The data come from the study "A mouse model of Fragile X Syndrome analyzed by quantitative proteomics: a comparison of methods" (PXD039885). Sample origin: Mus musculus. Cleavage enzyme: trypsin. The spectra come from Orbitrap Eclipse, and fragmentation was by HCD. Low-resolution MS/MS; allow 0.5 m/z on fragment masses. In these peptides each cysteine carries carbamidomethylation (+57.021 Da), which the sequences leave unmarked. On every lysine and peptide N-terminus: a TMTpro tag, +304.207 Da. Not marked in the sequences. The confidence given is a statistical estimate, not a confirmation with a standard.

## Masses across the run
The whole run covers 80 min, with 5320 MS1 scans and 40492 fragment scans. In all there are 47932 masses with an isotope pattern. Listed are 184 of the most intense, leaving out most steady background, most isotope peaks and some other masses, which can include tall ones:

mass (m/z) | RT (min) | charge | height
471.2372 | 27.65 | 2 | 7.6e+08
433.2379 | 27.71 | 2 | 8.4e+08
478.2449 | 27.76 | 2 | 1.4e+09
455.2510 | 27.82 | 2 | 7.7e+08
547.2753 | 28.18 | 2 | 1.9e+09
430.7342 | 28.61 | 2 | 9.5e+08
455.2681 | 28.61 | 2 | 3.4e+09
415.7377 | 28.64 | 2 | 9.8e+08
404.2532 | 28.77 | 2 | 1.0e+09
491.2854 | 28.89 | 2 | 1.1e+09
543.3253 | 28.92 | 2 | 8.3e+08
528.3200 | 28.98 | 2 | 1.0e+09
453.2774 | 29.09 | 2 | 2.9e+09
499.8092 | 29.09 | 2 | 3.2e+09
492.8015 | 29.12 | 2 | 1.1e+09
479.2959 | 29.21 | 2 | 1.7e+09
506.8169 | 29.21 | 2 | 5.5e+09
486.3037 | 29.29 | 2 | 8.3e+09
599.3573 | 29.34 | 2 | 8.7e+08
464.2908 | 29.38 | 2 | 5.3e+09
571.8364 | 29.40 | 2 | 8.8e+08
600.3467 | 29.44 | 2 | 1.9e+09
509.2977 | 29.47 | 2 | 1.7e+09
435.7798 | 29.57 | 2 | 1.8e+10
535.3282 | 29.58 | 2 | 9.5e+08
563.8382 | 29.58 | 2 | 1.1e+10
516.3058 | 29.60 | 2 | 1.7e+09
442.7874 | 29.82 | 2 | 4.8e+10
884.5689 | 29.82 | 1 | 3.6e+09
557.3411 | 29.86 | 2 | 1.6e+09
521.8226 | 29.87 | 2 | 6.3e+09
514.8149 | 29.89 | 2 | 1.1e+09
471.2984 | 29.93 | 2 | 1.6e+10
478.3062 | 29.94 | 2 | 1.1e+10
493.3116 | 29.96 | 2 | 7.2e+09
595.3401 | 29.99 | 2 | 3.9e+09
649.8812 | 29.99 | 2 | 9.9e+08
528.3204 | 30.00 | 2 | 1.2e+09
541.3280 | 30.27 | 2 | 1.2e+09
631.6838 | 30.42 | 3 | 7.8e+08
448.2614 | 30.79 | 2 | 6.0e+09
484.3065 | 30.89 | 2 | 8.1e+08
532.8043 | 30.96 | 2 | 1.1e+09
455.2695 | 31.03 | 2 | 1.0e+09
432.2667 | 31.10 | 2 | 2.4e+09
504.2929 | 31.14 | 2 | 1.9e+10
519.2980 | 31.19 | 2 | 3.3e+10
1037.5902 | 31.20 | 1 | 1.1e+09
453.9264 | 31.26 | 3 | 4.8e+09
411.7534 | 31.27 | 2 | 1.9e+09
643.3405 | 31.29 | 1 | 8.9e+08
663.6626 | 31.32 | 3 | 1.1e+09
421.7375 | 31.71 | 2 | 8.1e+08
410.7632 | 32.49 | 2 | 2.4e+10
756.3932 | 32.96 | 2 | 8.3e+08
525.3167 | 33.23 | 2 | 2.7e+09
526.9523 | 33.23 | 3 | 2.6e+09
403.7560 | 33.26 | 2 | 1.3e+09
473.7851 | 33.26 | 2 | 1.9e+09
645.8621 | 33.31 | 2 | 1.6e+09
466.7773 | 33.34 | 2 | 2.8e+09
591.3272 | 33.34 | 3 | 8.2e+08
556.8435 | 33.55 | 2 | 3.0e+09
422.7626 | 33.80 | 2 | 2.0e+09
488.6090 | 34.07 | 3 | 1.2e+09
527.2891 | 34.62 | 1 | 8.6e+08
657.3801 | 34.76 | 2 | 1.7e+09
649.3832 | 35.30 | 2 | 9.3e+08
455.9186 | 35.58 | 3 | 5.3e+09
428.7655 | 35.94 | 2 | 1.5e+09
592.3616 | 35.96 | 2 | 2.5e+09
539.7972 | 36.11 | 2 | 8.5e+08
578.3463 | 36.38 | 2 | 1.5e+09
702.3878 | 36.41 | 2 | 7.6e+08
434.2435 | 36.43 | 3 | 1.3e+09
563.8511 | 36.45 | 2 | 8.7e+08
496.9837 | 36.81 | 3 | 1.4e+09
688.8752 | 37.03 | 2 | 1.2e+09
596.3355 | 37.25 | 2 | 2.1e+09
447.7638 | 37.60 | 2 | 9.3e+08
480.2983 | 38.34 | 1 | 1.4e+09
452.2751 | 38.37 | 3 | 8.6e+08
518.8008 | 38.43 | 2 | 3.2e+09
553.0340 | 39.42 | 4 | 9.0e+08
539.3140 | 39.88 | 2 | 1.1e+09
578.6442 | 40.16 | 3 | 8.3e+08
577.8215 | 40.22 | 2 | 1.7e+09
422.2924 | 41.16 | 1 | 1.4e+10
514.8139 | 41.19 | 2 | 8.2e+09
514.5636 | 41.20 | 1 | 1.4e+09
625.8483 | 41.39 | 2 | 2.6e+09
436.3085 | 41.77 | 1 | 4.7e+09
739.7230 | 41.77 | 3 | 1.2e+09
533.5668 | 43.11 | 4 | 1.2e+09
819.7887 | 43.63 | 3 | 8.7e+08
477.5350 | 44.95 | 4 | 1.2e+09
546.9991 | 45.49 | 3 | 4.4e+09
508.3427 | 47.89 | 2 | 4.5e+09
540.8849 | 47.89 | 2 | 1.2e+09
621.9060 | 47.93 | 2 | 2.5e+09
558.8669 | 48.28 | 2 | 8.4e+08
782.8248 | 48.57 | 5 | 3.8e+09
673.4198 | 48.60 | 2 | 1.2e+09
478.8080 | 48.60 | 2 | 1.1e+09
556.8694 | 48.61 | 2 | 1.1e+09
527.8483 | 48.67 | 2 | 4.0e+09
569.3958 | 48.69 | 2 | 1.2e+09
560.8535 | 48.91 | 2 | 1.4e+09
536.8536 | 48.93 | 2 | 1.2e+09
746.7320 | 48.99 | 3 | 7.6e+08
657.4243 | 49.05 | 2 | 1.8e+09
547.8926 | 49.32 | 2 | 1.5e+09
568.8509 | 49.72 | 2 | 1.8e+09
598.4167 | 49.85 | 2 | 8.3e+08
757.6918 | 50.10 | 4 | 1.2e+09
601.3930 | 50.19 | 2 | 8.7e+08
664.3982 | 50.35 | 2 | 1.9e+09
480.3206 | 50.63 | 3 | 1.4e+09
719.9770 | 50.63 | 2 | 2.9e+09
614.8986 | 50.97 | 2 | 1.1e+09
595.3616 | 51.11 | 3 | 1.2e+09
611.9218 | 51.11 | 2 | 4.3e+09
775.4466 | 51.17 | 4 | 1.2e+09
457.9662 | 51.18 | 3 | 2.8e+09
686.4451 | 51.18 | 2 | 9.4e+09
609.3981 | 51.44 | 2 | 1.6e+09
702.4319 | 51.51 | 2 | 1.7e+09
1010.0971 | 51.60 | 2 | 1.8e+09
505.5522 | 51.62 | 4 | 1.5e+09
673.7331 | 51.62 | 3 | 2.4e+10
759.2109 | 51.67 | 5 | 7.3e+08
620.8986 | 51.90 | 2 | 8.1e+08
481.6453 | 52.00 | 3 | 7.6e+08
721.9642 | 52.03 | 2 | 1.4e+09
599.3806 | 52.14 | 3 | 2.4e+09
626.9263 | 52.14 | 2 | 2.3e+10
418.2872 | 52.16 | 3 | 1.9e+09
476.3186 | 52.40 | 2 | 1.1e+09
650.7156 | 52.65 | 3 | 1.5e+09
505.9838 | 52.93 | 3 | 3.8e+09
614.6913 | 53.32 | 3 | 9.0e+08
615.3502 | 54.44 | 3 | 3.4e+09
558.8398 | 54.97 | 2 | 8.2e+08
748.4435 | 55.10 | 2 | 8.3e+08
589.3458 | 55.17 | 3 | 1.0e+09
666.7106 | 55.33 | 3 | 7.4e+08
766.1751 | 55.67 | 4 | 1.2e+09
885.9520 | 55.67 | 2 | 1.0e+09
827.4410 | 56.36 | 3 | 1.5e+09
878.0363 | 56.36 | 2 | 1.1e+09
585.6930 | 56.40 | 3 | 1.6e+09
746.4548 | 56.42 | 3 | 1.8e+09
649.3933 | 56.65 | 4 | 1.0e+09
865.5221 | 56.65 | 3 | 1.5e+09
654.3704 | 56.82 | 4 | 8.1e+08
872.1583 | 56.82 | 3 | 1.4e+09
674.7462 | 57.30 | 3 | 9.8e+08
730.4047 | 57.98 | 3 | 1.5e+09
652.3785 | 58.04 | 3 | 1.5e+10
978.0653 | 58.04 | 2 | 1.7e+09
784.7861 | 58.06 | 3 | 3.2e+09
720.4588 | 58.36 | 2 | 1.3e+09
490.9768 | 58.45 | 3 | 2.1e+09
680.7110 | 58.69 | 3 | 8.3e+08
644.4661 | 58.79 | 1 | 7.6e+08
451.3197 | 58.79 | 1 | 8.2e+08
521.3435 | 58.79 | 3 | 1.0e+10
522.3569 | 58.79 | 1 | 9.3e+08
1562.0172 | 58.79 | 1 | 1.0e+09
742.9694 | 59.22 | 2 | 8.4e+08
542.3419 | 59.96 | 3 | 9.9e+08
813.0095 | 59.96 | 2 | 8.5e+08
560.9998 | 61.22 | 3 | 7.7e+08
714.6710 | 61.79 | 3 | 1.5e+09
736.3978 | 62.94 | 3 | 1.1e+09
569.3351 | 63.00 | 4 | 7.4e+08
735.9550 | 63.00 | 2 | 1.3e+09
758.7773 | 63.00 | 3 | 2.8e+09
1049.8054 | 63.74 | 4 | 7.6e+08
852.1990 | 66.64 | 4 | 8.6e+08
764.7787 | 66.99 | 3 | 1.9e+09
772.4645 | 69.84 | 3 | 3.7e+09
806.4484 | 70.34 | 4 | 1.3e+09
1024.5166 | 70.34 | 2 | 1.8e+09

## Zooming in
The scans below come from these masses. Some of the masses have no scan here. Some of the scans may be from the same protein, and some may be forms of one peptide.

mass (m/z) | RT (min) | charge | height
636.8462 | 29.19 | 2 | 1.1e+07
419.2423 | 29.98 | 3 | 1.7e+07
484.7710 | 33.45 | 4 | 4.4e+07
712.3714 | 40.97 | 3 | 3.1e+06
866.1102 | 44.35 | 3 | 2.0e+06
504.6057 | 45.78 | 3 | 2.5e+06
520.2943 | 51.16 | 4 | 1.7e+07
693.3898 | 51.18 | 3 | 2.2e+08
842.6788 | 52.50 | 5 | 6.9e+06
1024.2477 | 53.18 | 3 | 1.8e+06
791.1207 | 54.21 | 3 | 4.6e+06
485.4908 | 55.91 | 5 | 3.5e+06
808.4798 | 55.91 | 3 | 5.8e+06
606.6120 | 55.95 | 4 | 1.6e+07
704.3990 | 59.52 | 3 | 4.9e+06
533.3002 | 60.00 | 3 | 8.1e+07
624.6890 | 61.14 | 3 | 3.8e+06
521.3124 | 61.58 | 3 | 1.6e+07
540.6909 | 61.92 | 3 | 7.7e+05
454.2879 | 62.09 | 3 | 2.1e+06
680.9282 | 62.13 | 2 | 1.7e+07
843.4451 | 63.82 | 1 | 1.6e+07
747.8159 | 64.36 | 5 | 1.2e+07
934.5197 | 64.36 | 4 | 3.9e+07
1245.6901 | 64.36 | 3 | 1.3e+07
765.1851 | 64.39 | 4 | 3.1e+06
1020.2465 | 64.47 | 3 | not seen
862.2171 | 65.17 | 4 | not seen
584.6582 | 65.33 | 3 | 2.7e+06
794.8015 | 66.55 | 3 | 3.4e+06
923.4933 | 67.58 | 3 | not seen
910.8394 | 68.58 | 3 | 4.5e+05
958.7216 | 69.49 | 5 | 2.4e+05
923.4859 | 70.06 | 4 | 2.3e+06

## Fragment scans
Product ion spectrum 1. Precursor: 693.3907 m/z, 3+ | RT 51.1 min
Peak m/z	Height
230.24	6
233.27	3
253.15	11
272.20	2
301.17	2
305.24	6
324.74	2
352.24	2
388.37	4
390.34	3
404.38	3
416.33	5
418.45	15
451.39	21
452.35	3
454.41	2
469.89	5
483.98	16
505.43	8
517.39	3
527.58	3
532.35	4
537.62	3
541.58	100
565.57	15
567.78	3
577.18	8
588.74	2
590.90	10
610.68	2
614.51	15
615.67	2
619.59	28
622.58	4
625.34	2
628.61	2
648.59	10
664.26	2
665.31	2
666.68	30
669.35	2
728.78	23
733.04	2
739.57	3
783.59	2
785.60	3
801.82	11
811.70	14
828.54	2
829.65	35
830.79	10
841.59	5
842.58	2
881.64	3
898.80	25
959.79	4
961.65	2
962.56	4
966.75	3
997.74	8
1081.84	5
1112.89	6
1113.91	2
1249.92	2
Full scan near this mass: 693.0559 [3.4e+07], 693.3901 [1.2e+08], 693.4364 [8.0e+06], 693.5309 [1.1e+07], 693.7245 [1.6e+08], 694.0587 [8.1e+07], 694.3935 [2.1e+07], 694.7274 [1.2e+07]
Sequences that fit: {"IFTYHDVGLNYK": "99%"}
Protein: Protein NDRG2 (Ndrg2, Q9QYG0)
Peak identities:
b1 418.45
y1 451.39
y1 M+1 452.35
b5^2+ 483.98
a2 537.62
b6^2+ 541.58
b2 565.57
b7^2+ 590.90
y2 614.51
y2 M+1 615.67
b8^2+ 619.59
b3-H2O 648.59
b3 666.68
y3 728.78
b10^2+ 733.04
b4-H2O 811.70
b4 829.65
b4 M+1 830.79
y4 841.59
y4 M+1 842.58
y5-NH3 881.64
y5 898.80
b5 966.75
y6 997.74
b6 1081.84
y7 1112.89
y7 M+1 1113.91
y8 1249.92

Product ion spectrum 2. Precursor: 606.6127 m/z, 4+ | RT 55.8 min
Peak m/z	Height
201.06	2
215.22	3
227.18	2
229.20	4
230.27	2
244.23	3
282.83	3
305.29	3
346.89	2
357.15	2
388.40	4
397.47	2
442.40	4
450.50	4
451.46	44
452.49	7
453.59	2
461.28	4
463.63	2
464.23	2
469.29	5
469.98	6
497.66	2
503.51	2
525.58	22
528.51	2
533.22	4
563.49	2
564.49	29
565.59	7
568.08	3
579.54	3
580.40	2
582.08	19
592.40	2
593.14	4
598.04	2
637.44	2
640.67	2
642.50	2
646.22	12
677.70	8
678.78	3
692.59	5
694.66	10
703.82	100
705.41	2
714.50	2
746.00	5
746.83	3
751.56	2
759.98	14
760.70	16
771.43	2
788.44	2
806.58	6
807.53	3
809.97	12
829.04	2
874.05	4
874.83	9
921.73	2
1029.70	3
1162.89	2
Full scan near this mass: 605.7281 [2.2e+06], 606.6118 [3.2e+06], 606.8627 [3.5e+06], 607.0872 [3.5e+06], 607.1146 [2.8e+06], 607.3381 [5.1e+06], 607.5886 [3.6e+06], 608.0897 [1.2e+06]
Sequences that fit: {"HHITQQLQDIVEILK": "99%"}
Protein: Protein phosphatase 1H (Ppm1h, Q3UYC0)
Peak identities:
y2^2+ 282.83
b3^2+ 346.89
b1 442.40
y1 451.46
y1 M+1 452.49
b6^2+ 525.58
y2 564.49
y2 M+1 565.59
b2 579.54
b7^2+ 582.08
b8^2+ 646.22
y3 677.70
y3 M+1 678.78
b3 692.59
b9-H2O^2+ 694.66
b9^2+ 703.82
b10^2+ 759.98
y4 806.58
y4 M+1 807.53
b12^2+ 874.05
b7 1162.89

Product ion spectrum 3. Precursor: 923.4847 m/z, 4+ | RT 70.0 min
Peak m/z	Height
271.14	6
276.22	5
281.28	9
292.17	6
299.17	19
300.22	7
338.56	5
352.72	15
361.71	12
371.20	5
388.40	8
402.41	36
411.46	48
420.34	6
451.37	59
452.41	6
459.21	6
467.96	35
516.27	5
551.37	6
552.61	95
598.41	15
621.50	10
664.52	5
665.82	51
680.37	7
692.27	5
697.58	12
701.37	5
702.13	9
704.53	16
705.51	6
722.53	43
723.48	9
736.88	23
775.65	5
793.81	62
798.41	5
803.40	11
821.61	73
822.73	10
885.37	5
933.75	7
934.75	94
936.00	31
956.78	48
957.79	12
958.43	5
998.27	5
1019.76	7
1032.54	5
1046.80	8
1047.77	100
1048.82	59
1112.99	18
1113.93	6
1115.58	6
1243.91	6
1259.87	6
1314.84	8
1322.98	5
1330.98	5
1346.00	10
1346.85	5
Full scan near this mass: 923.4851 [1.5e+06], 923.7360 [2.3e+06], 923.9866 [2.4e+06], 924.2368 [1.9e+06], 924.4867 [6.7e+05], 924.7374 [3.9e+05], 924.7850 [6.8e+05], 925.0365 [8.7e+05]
Sequences that fit: {"DSNTVLLPSNPSDVTSM[+15.9949]VAQAMGVYGALTK": "60%", "DSNTVLLPSNPSDVTSMVAQAM[+15.9949]GVYGALTK": "40%"}
Too few site-determining ions to place the modification firmly.
Protein: Stomatin-like protein 2, mitochondrial (Stoml2, Q99JB2)
Peak identities for the leading candidate:
b5^2+ 411.46
b1 420.34
y1 451.37
y1 M+1 452.41
b6^2+ 467.96
y2 552.61
b3 621.50
y3 665.82
b4-H2O 704.53
b4 722.53
b4 M+1 723.48
y4 736.88
y5-H2O 775.65
y5 793.81
b5 821.61
b5 M+1 822.73
b6 934.75
y6 956.78
y6 M+1 957.79
b7 1047.77
b7 M+1 1048.82
y8 1112.99
y8 M+1 1113.93
y9 1243.91
y10 1314.84
y23^2+ 1322.98
b10 1346.00
b10 M+1 1346.85

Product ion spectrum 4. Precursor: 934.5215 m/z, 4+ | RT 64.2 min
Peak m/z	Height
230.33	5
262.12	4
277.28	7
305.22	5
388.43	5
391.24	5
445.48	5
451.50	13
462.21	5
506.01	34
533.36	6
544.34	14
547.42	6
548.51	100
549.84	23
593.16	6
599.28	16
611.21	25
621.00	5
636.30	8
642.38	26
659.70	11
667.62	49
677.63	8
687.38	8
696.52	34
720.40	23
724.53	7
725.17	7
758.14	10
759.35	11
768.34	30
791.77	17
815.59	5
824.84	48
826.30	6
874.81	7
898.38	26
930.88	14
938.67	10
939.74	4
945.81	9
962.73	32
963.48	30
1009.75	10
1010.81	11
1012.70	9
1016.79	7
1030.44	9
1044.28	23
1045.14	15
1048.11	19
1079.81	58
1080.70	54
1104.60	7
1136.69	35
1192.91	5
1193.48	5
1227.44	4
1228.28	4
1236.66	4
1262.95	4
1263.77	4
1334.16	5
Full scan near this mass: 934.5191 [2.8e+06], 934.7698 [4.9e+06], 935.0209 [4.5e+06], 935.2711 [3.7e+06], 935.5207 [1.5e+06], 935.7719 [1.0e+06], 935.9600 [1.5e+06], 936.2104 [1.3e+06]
Sequences that fit: {"SGEKPLLGGSLM[+15.9949]EYAILSAIAAM[+15.9949]NEPK": "99%"}
Protein: Heterochromatin protein 1-binding protein 3 (Hp1bp3, Q3TEA8)
Peak identities:
y1 451.50
b4^2+ 506.01
y2 548.51
b6^2+ 611.21
b7^2+ 667.62
y3 677.63
b9^2+ 724.53
b10^2+ 768.34
y4 791.77
b11^2+ or y13^2+ 824.84
y5 938.67
y5 M+1 939.74
b13^2+ 962.73
y6 1009.75
b4 1010.81
b14^2+ 1044.28
b15^2+ 1079.81
b18-H2O^2+ 1227.44
b18^2+ 1236.66
b19-H2O^2+ 1262.95
b7 1334.16

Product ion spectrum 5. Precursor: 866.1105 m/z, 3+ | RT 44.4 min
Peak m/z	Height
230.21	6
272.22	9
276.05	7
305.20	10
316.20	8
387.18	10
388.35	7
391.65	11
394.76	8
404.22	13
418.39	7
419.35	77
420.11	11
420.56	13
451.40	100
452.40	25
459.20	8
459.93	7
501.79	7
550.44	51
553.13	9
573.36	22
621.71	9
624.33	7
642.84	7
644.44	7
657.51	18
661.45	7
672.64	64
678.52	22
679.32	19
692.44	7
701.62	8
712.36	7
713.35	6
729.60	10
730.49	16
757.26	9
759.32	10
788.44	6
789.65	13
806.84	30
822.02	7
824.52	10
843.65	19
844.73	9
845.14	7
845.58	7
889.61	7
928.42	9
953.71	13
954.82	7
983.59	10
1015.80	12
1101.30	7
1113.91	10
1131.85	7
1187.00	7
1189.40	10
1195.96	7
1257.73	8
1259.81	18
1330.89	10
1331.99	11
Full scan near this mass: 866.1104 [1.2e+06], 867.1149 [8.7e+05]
Sequences that fit: {"NPGVGNGDDEAAELM[+15.9949]QQVK": "99%"}
Protein: Microtubule-associated protein RP/EB family member 1 (Mapre1, Q61166)
Peak identities:
y2^2+ 276.05
y4^2+ 404.22
b1 419.35
y1 451.40
y1 M+1 452.40
y2 550.44
b3 573.36
b10-H2O^2+ 621.71
b4 672.64
y3 678.52
b12-H2O^2+ 692.44
b5 729.60
b13-H2O^2+ 757.26
y4-NH3 789.65
y4 806.84
b6 843.65
b6 M+1 844.73
y5 953.71
y5 M+1 954.82
b8 1015.80
y7 1195.96
b10 1259.81
b11 1330.89

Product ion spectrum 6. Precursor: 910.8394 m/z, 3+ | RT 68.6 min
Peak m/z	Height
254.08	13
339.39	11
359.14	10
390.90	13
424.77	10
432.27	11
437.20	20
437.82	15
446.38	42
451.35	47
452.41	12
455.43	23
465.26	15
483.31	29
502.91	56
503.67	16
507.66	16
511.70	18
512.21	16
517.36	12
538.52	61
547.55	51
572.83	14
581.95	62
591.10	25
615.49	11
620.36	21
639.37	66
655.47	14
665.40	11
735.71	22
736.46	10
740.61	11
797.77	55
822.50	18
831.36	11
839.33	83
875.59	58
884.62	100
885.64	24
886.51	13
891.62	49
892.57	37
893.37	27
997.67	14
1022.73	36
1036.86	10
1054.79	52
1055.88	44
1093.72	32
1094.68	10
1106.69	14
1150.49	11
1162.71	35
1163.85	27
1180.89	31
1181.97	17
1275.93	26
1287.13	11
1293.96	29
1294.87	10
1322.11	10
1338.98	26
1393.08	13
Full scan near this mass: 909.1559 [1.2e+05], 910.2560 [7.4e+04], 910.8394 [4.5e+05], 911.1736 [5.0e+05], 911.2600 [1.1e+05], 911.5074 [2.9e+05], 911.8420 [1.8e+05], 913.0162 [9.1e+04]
Sequences that fit: {"SDLDSSLASLVGNLGISGTTSK": "99%"}
Protein: Clathrin coat assembly protein AP180 (Snap91, Q61548)
Peak identities:
y1 451.35
y1 M+1 452.41
y2 538.52
b3 620.36
y3 639.37
b4 735.71
y4 740.61
y5 797.77
b5 822.50
b14^2+ 839.33
y6 884.62
y6 M+1 885.64
b6-H2O 891.62
y7 997.67
b7 1022.73
y8-H2O 1036.86
y8 1054.79
y8 M+1 1055.88
b8 1093.72
b8 M+1 1094.68
b9-H2O 1162.71
b9-H2O M+1 1163.85
b9 1180.89
b9 M+1 1181.97
b10-H2O 1275.93
b10 1293.96
b10 M+1 1294.87
y11 1338.98
b11 1393.08

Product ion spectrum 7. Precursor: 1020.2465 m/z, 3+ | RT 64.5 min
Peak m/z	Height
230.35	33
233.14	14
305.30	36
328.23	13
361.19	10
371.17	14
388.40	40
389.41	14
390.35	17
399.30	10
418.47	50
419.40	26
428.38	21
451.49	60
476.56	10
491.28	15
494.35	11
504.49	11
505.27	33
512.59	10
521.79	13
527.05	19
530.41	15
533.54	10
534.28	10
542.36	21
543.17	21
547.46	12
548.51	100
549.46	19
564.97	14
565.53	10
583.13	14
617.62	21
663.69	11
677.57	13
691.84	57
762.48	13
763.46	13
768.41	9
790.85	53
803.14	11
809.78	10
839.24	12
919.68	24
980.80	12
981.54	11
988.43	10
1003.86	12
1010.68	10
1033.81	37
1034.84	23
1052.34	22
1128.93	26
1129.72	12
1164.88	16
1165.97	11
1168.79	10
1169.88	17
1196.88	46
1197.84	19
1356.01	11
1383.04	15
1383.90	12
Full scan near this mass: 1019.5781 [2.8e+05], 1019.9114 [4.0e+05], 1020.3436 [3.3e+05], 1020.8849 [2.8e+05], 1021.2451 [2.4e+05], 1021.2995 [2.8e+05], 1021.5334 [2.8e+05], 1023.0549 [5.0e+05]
Sequences that fit: {"LSWVENYWPDDALLAKPK isolated at M+1": "99%"}
Protein: Lysine-specific demethylase PHF2 (Phf2, Q9WTU0)
Peak identities:
a1 390.35
b1 418.47
y1 451.49
y3^2+ 491.28
b2 505.27
y2 548.51
y2 M+1 549.46
y5^2+ 583.13
a3 663.69
b3 or b8^2+ 691.84
b5 919.68
y3 980.80
b6 1033.81
b6 M+1 1034.84
y5 1164.88
y5 M+1 1165.97
a7 1168.79
b7 1196.88
b7 M+1 1197.84
b8 1383.04
b8 M+1 1383.90

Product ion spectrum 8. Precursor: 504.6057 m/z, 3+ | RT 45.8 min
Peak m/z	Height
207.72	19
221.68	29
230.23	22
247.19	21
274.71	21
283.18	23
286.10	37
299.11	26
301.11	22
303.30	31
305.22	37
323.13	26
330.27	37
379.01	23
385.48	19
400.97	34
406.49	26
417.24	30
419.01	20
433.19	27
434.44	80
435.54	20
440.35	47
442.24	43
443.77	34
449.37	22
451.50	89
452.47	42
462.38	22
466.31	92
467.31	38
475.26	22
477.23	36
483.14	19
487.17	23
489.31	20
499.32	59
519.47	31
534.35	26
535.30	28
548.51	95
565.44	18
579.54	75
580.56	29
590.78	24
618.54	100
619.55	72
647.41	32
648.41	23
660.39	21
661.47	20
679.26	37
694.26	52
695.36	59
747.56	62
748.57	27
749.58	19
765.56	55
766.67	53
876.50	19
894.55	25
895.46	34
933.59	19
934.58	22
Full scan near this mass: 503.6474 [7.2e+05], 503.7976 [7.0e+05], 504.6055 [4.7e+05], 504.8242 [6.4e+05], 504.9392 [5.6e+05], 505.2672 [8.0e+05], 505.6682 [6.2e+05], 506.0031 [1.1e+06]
Sequences that fit: {"EALEADLYQR": "99%"}
Protein: DNA repair protein XRCC4 (Xrcc4, Q924T3)
Peak identities:
y2 303.30
b5-H2O^2+ 400.97
a1 406.49
b1 434.44
b1 M+1 435.54
y3-NH3 449.37
y3 466.31
y3 M+1 467.31
y4 579.54
y4 M+1 580.56
b3 618.54
b4 747.56
b4 M+1 748.57
y6 765.56
y7 894.55
b6 933.59

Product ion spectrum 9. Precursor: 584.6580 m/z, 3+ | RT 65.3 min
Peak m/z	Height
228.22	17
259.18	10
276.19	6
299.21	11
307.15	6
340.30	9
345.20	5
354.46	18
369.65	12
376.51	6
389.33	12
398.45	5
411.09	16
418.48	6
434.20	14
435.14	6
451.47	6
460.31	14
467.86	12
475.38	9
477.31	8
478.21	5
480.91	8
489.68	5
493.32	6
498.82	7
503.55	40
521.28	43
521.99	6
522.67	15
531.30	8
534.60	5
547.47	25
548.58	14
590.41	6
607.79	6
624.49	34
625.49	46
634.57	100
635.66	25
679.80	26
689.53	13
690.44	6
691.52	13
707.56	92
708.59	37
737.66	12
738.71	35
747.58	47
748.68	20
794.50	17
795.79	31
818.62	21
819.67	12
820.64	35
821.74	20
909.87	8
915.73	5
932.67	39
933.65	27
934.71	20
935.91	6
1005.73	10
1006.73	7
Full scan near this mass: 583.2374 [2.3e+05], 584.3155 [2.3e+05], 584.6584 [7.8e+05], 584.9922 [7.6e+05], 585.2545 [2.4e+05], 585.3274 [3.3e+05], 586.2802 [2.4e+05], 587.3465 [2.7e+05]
Sequences that fit: {"ESWINALSSAITR": "99%"}
Protein: Pleckstrin homology domain-containing family O member 1 (Plekho1, Q9JIY0)
Peak identities:
y2 276.19
b3^2+ 354.46
y3 389.33
y4 460.31
b6^2+ 503.55
b2 521.28
y5 547.47
y6 634.57
y6 M+1 635.66
b3-H2O 689.53
b3-H2O M+1 690.44
b3 707.56
b3 M+1 708.59
y7 747.58
y7 M+1 748.68
y8 818.62
y8 M+1 819.67
b4 820.64
b4 M+1 821.74
y9 932.67
y9 M+1 933.65
b6 1005.73
b6 M+1 1006.73

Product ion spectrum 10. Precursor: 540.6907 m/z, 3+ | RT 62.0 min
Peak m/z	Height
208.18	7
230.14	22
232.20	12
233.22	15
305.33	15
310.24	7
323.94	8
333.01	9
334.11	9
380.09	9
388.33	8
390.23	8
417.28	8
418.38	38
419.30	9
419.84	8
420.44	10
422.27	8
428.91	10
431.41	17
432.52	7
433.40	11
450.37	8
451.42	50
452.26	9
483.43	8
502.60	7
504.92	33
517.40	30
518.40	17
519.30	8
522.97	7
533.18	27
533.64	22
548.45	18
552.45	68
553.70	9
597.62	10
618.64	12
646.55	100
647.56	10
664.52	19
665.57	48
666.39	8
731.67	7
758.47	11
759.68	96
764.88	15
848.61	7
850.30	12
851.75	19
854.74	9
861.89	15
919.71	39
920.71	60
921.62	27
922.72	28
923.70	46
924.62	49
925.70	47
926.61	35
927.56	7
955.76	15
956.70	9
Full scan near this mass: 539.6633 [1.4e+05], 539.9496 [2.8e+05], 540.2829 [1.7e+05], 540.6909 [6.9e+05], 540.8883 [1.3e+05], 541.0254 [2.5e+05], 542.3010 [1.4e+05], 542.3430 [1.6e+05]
Sequences that fit: {"DILLPVITK": "99%"}
Protein: Dedicator of cytokinesis protein 2 (Dock2, Q8C3J5)
Peak identities:
b3^2+ 323.94
b5-H2O^2+ 419.84
b1 420.44
b5^2+ 428.91
y5^2+ 431.41
y1-H2O 433.40
y1 451.42
y1 M+1 452.26
y2 552.45
b3 646.55
y3 665.57
y3 M+1 666.39
b4 759.68
b6 955.76
b6 M+1 956.70

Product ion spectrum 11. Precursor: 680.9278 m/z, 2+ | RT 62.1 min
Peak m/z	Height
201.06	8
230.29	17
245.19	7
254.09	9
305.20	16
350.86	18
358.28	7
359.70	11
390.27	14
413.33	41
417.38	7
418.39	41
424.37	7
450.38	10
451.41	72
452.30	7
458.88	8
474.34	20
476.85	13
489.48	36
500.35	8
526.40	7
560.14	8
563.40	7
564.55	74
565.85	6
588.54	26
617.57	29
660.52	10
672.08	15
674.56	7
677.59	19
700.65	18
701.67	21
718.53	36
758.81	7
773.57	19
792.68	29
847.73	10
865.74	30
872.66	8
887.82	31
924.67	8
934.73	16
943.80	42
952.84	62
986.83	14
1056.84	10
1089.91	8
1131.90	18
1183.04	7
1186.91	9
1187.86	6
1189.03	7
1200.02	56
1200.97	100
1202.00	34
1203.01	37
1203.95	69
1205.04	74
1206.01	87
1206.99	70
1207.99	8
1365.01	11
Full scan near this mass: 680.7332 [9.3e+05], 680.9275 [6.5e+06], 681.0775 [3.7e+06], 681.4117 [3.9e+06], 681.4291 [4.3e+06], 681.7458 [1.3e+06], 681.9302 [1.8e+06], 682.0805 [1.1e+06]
Sequences that fit: {"LAVIGEVLSR": "99%"}
Protein: Mitofusin-1 (Mfn1, Q811U4)
Peak identities:
y2-NH3 245.19
y3-NH3 358.28
b1 418.39
y4 474.34
b2 489.48
b3 588.54
y6 660.52
prec-H2O^2+ 672.08
b4 701.67
b5 758.81
y7 773.57
y8 872.66
b6 887.82
y9 943.80
b7 986.83
b9 1186.91
b9 M+1 1187.86

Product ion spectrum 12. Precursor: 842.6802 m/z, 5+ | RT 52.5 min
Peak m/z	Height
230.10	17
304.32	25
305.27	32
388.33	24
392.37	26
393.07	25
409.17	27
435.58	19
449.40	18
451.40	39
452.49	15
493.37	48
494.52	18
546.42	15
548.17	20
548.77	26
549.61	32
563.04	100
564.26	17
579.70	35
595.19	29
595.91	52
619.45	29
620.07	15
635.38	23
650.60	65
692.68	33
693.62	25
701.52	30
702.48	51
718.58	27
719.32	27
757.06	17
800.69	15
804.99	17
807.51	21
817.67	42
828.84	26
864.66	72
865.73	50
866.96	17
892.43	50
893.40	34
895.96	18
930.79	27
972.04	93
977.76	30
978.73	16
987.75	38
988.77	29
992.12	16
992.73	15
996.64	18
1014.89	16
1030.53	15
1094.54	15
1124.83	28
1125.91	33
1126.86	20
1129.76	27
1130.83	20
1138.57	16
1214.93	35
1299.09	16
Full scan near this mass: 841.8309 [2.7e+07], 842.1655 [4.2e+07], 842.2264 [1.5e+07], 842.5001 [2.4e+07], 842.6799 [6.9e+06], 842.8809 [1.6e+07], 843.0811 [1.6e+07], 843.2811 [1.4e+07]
Sequences that fit: {"TSPQVLGHILKPGTTESGALSLDPSHIGDLQK": "99%"}
Protein: FMR1-interacting protein NUFIP2 (Nufip2, Q5F2E7)
Peak identities:
y1 451.40
y1 M+1 452.49
b2 493.37
b2 M+1 494.52
b8^2+ 563.04
y2 579.70
b9^2+ 619.45
y3 692.68
b4-NH3 701.52
b4 718.58
b5-NH3 800.69
y4 or y12^2+ 807.51
b5 817.67
b19^3+ 828.84
y5 864.66
y5 M+1 865.73
b11^2+ 892.43
b6 930.79
y6 977.76
y6 M+1 978.73
b7 987.75
b7 M+1 988.77
b8 1124.83
b16-H2O^2+ or y27-H2O^3+ 1125.91
b20^2+ 1299.09

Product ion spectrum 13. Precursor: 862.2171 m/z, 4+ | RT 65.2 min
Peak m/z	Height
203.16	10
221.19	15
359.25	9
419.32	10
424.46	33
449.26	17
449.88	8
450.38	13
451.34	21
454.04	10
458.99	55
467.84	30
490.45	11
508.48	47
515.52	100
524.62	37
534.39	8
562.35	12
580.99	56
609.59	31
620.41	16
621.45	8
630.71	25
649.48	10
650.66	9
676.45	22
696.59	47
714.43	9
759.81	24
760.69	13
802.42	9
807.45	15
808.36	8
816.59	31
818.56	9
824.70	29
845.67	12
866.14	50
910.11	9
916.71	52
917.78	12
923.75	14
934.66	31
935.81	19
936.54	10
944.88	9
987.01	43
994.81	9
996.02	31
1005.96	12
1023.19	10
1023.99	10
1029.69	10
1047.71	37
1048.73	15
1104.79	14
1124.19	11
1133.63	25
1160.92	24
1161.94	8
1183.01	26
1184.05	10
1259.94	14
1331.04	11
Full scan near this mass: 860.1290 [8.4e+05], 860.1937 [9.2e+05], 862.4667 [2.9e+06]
Sequences that fit: {"NAGENGSLLVAAPFGM[+15.9949]LSTISTAVQSTGK": "99%"}
Protein: Protein FAM114A2 (Fam114a2, Q8VE88)
Peak identities:
b1 419.32
b6^2+ 424.46
b2 490.45
y2 508.48
b8^2+ 524.62
b9^2+ 580.99
y3 609.59
b10^2+ 630.71
b4 676.45
y4 696.59
y5 824.70
b16-H2O^2+ or b7-H2O 916.71
y6 923.75
b7 934.66
b7 M+1 935.81
y7 994.81
y17^2+ 1023.19
b8-H2O 1029.69
b8 1047.71
b8 M+1 1048.73
b9 1160.92
b9 M+1 1161.94
b10 1259.94
b11 1331.04

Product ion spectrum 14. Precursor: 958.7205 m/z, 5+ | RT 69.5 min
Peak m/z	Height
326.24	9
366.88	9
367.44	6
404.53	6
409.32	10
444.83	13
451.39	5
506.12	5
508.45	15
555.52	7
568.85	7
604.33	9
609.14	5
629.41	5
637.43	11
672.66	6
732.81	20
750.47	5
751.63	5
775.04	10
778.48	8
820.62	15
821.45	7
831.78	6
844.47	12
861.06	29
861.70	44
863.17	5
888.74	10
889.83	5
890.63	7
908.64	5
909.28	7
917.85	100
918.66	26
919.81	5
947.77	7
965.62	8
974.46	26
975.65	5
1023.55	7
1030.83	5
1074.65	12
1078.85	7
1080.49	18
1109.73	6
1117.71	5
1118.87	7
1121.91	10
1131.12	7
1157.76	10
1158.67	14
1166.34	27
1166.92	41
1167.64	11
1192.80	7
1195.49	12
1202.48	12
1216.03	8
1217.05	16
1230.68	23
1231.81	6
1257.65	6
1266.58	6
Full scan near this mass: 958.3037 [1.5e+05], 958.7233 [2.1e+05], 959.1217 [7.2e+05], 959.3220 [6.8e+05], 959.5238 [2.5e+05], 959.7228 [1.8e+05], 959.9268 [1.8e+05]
Sequences that fit: {"VAEQVGIDKGDIPDLTQAPSSLMETLEQHLNTLEGK": "99%"}
Protein: Clathrin coat assembly protein AP180 (Snap91, Q61548)
Peak identities:
b1 404.53
y1 451.39
y2 508.45
b3 604.33
y3 637.43
y9^2+ 672.66
y4 750.47
b9^2+ 775.04
b11^2+ 861.06
b6 888.74
b6 M+1 889.83
b12^2+ 917.85
y6 965.62
y15^2+ 1030.83
y7 1078.85
b15^2+ 1080.49
y17^2+ 1117.71
y18^2+ 1166.34
b18^2+ 1230.68

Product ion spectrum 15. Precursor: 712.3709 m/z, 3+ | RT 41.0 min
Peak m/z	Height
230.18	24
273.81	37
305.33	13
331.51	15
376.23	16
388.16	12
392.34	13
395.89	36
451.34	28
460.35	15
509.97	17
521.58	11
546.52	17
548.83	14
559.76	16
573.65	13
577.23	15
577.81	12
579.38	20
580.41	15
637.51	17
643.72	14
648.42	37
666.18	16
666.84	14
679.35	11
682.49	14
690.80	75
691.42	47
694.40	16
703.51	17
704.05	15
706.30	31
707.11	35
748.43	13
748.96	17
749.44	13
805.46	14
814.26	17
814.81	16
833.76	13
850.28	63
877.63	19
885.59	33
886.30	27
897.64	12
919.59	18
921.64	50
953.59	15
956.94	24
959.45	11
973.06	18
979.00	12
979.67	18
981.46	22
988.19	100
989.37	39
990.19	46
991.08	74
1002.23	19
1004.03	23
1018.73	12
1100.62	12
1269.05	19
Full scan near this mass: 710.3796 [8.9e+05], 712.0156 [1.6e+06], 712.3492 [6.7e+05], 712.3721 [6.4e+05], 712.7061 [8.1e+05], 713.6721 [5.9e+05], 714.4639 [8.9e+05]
Sequences that fit: {"ASNIDNVVLDEDRSGAR": "99%"}
Protein: Transcription elongation factor SPT5 (Supt5h, O55201)
Peak identities:
y5^2+ 273.81
b1 376.23
y7^2+ 395.89
y9^2+ or b7^2+ 509.97
y5 546.52
y10^2+ or b8^2+ 559.76
b3 577.23
y12^2+ 666.18
prec-H2O^3+ 706.30
b5 805.46
b6 919.59
b16^2+ 981.46
b7 or y9 1018.73

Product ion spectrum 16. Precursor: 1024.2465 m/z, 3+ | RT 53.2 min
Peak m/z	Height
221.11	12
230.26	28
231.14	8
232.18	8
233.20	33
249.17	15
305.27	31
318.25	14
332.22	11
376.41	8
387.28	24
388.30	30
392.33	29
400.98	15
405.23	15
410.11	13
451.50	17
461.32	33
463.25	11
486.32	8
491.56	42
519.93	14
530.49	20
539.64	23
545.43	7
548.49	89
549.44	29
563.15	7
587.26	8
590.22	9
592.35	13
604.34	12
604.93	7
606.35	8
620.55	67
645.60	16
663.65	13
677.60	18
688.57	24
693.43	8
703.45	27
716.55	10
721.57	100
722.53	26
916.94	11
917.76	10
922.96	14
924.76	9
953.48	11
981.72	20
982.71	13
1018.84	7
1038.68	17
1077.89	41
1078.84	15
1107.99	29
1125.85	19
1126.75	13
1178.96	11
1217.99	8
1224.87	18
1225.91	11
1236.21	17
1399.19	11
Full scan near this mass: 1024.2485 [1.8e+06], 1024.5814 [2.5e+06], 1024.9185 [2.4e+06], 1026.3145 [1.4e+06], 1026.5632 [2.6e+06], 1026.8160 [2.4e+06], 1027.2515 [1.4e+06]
Sequences that fit: {"SVETPYGSVTFTVYGTPKPK": "99%"}
Protein: Protein NDRG2 (Ndrg2, Q9QYG0)
Peak identities:
b1 392.33
y1 451.50
b2 491.56
y2-H2O 530.49
y4^2+ 539.64
y2 548.49
y2 M+1 549.44
y5^2+ 590.22
b3 620.55
b10^2+ 663.65
b4 721.57
b4 M+1 722.53
b6 981.72
b6 M+1 982.71
b7 1038.68
y4 1077.89
y4 M+1 1078.84
b8 1125.85
b8 M+1 1126.75
y5 1178.96
b9 1224.87
b9 M+1 1225.91

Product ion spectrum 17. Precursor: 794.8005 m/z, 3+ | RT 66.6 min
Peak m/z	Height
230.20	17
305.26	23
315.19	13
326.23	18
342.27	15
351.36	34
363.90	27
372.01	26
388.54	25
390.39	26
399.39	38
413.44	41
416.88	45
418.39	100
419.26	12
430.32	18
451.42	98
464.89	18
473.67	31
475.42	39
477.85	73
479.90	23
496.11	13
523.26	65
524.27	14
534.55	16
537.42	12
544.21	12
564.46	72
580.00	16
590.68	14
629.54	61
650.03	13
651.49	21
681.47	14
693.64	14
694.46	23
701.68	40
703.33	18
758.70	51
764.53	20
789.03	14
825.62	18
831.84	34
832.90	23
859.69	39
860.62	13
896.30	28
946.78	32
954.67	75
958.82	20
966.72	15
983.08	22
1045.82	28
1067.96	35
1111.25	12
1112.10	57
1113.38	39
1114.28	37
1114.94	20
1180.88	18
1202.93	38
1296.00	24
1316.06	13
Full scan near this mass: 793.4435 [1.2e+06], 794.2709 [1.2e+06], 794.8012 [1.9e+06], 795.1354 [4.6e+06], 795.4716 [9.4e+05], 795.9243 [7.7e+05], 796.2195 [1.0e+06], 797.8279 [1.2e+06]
Sequences that fit: {"IGPGPVELIDEVTGHLK": "99%"}
Protein: Peptidyl-tRNA hydrolase 2, mitochondrial (Ptrh2, Q8R2Y8)
Peak identities:
y3^2+ 351.36
a1 390.39
b1 418.39
b1 M+1 419.26
y1 451.42
b2 475.42
y6^2+ 479.90
b8^2+ 534.55
y2 564.46
b4 629.54
y3 701.68
y4 758.70
prec-H2O^3+ 789.03
b6 825.62
y5 859.69
y5 M+1 860.62
b7 or y15^2+ 954.67
y6 958.82
b16^2+ 966.72
y16^2+ 983.08
b9 1180.88
y8 1202.93
b10 1296.00

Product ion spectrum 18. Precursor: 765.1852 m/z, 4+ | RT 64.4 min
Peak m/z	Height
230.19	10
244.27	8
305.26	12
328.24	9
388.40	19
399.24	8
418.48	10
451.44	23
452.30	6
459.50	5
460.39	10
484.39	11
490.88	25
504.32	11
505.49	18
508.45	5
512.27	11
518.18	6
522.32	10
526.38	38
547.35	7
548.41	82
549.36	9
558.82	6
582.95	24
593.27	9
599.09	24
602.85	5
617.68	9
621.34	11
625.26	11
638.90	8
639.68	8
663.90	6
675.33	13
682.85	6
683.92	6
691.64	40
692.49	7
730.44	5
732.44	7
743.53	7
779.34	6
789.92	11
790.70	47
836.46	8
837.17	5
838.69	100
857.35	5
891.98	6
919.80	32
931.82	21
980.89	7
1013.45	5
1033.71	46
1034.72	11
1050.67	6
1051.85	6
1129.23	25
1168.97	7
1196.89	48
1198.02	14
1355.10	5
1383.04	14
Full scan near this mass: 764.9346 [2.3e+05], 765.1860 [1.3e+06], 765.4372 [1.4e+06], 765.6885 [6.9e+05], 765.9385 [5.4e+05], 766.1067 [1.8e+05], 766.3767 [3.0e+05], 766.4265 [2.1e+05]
Sequences that fit: {"LSWVENYWPDDALLAKPK": "99%"}
Protein: Lysine-specific demethylase PHF2 (Phf2, Q9WTU0)
Peak identities:
b1 418.48
y1 451.44
y1 M+1 452.30
b2 505.49
y4^2+ 526.38
y2 548.41
y2 M+1 549.36
b7^2+ 599.09
y7^2+ 675.33
b3 691.64
b3 M+1 692.49
b4 790.70
y10^2+ 838.69
b5 919.80
y11^2+ 931.82
y3 980.89
y12^2+ 1013.45
b6 1033.71
b6 M+1 1034.72
b7 1196.89
b7 M+1 1198.02
b8 1383.04

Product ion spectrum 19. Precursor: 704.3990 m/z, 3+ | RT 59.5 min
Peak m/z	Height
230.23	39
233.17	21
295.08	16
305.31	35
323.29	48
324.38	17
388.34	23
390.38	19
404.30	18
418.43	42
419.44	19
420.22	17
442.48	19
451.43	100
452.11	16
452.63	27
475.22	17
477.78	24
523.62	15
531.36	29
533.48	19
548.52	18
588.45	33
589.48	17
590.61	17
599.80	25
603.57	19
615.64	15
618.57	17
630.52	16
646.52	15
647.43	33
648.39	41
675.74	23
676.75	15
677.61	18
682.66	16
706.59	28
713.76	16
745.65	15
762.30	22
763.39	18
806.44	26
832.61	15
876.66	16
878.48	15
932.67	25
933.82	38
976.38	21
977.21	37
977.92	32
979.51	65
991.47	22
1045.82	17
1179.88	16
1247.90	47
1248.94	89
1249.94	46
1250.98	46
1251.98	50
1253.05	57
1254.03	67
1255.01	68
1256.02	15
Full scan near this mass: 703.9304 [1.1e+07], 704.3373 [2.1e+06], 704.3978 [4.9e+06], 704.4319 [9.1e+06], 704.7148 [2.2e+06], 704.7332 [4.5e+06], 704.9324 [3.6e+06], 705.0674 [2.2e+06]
Sequences that fit: {"NVEGLDLLFMSHK": "90%"}
Protein: Chromodomain-helicase-DNA-binding protein 7 (Chd7, A2AJK6)
Peak identities:
y1 451.43
b7^2+ 523.62
y2 588.45
b3 647.43
y4 806.44
b6 932.67
b7 1045.82
y7 1179.88

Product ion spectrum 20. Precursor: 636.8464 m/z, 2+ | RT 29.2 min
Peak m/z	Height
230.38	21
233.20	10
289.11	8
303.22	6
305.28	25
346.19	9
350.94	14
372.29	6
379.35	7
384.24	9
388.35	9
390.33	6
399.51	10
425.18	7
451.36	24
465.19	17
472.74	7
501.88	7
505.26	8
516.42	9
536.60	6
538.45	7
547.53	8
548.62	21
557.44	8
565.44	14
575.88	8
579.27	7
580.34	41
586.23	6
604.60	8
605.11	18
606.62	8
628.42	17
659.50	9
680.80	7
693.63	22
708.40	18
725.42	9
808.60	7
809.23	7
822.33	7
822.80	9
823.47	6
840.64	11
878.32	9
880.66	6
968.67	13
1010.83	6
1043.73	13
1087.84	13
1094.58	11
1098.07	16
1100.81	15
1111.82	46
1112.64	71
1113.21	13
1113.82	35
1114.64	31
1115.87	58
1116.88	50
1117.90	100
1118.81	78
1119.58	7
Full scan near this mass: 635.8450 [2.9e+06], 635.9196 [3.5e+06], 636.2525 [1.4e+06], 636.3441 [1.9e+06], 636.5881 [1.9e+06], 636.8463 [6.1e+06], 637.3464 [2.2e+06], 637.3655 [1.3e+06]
Sequences that fit: unassigned

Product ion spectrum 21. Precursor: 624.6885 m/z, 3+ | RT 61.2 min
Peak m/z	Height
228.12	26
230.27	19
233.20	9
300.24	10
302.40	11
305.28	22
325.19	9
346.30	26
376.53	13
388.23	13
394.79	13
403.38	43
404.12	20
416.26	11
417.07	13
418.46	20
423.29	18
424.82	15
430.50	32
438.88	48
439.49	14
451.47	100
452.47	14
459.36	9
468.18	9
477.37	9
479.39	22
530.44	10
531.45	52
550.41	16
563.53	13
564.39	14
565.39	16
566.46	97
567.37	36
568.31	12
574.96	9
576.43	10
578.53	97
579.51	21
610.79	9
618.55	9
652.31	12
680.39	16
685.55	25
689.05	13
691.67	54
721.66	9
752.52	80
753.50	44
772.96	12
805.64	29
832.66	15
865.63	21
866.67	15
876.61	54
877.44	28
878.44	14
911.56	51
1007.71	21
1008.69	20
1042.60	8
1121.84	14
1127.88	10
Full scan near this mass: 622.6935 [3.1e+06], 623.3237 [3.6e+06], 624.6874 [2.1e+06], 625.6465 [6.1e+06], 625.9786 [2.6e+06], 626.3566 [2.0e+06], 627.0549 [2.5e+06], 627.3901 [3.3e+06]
Sequences that fit: {"SSVINAMLWDK": "99%"}
Protein: Mitofusin-1 (Mfn1, Q811U4)
Peak identities:
b5^2+ 403.38
b6^2+ 438.88
y1 451.47
y1 M+1 452.47
b2 479.39
a3 550.41
y2 566.46
y2 M+1 567.37
b3 578.53
b3 M+1 579.51
b4 691.67
y3 752.52
y3 M+1 753.50
b5 805.64
y4 865.63
y4 M+1 866.67
b6 876.61
b6 M+1 877.44
b7 1007.71

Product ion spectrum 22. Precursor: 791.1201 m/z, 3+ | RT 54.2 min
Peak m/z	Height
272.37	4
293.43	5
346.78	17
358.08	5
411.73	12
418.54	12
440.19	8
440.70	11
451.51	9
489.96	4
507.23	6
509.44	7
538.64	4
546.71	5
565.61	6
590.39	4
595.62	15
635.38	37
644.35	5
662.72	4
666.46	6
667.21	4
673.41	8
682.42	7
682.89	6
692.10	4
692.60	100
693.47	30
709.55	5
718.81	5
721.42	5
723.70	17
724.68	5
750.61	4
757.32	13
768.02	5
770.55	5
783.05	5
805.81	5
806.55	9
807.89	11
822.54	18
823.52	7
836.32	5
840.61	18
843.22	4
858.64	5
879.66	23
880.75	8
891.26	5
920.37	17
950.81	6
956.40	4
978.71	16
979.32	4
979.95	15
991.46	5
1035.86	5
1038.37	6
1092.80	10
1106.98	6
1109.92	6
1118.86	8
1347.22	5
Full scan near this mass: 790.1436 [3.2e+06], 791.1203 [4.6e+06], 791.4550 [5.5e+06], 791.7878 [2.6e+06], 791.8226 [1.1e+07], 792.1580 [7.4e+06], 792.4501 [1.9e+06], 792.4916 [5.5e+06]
Sequences that fit: not identified

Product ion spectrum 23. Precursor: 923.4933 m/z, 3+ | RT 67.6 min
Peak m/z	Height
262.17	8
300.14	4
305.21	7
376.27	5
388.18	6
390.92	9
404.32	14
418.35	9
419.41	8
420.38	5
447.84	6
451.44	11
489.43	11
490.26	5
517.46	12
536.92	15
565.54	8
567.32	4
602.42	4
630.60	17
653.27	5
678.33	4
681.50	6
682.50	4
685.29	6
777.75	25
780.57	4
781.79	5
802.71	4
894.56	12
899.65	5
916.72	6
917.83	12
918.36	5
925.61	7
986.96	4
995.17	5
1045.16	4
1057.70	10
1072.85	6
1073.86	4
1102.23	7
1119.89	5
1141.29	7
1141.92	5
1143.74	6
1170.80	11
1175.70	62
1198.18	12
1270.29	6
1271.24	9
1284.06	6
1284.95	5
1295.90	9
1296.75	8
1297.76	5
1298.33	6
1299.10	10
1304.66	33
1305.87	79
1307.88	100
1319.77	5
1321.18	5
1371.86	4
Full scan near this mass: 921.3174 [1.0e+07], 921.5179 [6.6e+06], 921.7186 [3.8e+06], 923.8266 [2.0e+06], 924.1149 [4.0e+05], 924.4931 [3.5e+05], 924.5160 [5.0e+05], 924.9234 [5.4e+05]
Sequences that fit: {"DFNVGGYIQAVLDRNLAENISR": "99%"}
Protein: Glycogen phosphorylase, muscle form (Pygm, Q9WUB3)
Peak identities:
y2 262.17
b4^2+ 390.92
y4 489.43
y9^2+ 536.92
b2 567.32
b3 681.50
b4 780.57
y7 802.71
b6 894.56
y8-NH3 899.65
y8 916.72
prec-H2O^3+ 917.83
y18^2+ 995.17
b7 1057.70
y9 1072.85
y9 M+1 1073.86
b8 1170.80

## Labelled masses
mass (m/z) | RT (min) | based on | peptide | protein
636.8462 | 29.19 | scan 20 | no label | -
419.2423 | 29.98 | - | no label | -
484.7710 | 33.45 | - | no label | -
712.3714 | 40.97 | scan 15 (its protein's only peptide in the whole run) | ASNIDNVVLDEDRSGAR | Supt5h (rests on one peptide)
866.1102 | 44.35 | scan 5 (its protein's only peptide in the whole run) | NPGVGNGDDEAAELM[+15.9949]QQVK | Mapre1 (rests on one peptide)
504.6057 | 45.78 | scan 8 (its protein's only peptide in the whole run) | EALEADLYQR | Xrcc4 (rests on one peptide)
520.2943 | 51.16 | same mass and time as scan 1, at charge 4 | IFTYHDVGLNYK | Ndrg2
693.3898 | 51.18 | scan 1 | IFTYHDVGLNYK | Ndrg2
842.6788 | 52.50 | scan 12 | TSPQVLGHILKPGTTESGALSLDPSHIGDLQK | Nufip2
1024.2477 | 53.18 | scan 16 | SVETPYGSVTFTVYGTPKPK | Ndrg2
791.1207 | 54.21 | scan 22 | no label | -
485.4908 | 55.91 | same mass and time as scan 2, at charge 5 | HHITQQLQDIVEILK | Ppm1h
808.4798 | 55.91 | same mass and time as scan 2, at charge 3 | HHITQQLQDIVEILK | Ppm1h
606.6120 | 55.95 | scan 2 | HHITQQLQDIVEILK | Ppm1h
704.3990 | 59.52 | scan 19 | NVEGLDLLFMSHK | Chd7
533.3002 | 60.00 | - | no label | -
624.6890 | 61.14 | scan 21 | SSVINAMLWDK | Mfn1
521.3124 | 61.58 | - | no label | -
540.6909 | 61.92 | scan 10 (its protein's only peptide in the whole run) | DILLPVITK | Dock2 (rests on one peptide)
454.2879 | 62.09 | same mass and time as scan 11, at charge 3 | LAVIGEVLSR | Mfn1
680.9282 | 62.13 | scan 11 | LAVIGEVLSR | Mfn1
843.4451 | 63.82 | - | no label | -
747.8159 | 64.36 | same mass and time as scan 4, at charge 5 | SGEKPLLGGSLM[+15.9949]EYAILSAIAAM[+15.9949]NEPK | Hp1bp3
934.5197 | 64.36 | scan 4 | SGEKPLLGGSLM[+15.9949]EYAILSAIAAM[+15.9949]NEPK | Hp1bp3
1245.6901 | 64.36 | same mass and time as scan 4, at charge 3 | SGEKPLLGGSLM[+15.9949]EYAILSAIAAM[+15.9949]NEPK | Hp1bp3
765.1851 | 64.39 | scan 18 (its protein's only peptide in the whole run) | LSWVENYWPDDALLAKPK | Phf2 (rests on one peptide)
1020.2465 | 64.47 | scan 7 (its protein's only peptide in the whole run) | LSWVENYWPDDALLAKPK isolated at M+1 | Phf2 (rests on one peptide)
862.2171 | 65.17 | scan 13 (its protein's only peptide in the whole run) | NAGENGSLLVAAPFGM[+15.9949]LSTISTAVQSTGK | Fam114a2 (rests on one peptide)
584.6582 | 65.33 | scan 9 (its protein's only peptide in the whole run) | ESWINALSSAITR | Plekho1 (rests on one peptide)
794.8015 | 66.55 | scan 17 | IGPGPVELIDEVTGHLK | Ptrh2
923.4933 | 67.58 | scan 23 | DFNVGGYIQAVLDRNLAENISR | Pygm
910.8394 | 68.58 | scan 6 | SDLDSSLASLVGNLGISGTTSK | Snap91
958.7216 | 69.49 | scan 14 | VAEQVGIDKGDIPDLTQAPSSLMETLEQHLNTLEGK | Snap91
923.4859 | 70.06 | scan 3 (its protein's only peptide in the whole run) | DSNTVLLPSNPSDVTSM[+15.9949]VAQAMGVYGALTK (site uncertain) | Stoml2 (rests on one peptide)

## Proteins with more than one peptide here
- Scans 1 and 16: 2 peptides of Protein NDRG2 (Ndrg2, Q9QYG0). These scans cover residues 42-61 and 65-76 of its 371 residues.
- Scans 6 and 14: 2 peptides of Clathrin coat assembly protein AP180 (Snap91, Q61548). These scans cover residues 253-288 and 753-774 of its 901 residues.
- Scans 11 and 21: 2 peptides of Mitofusin-1 (Mfn1, Q811U4). These scans cover residues 64-73 and 89-99 of its 741 residues.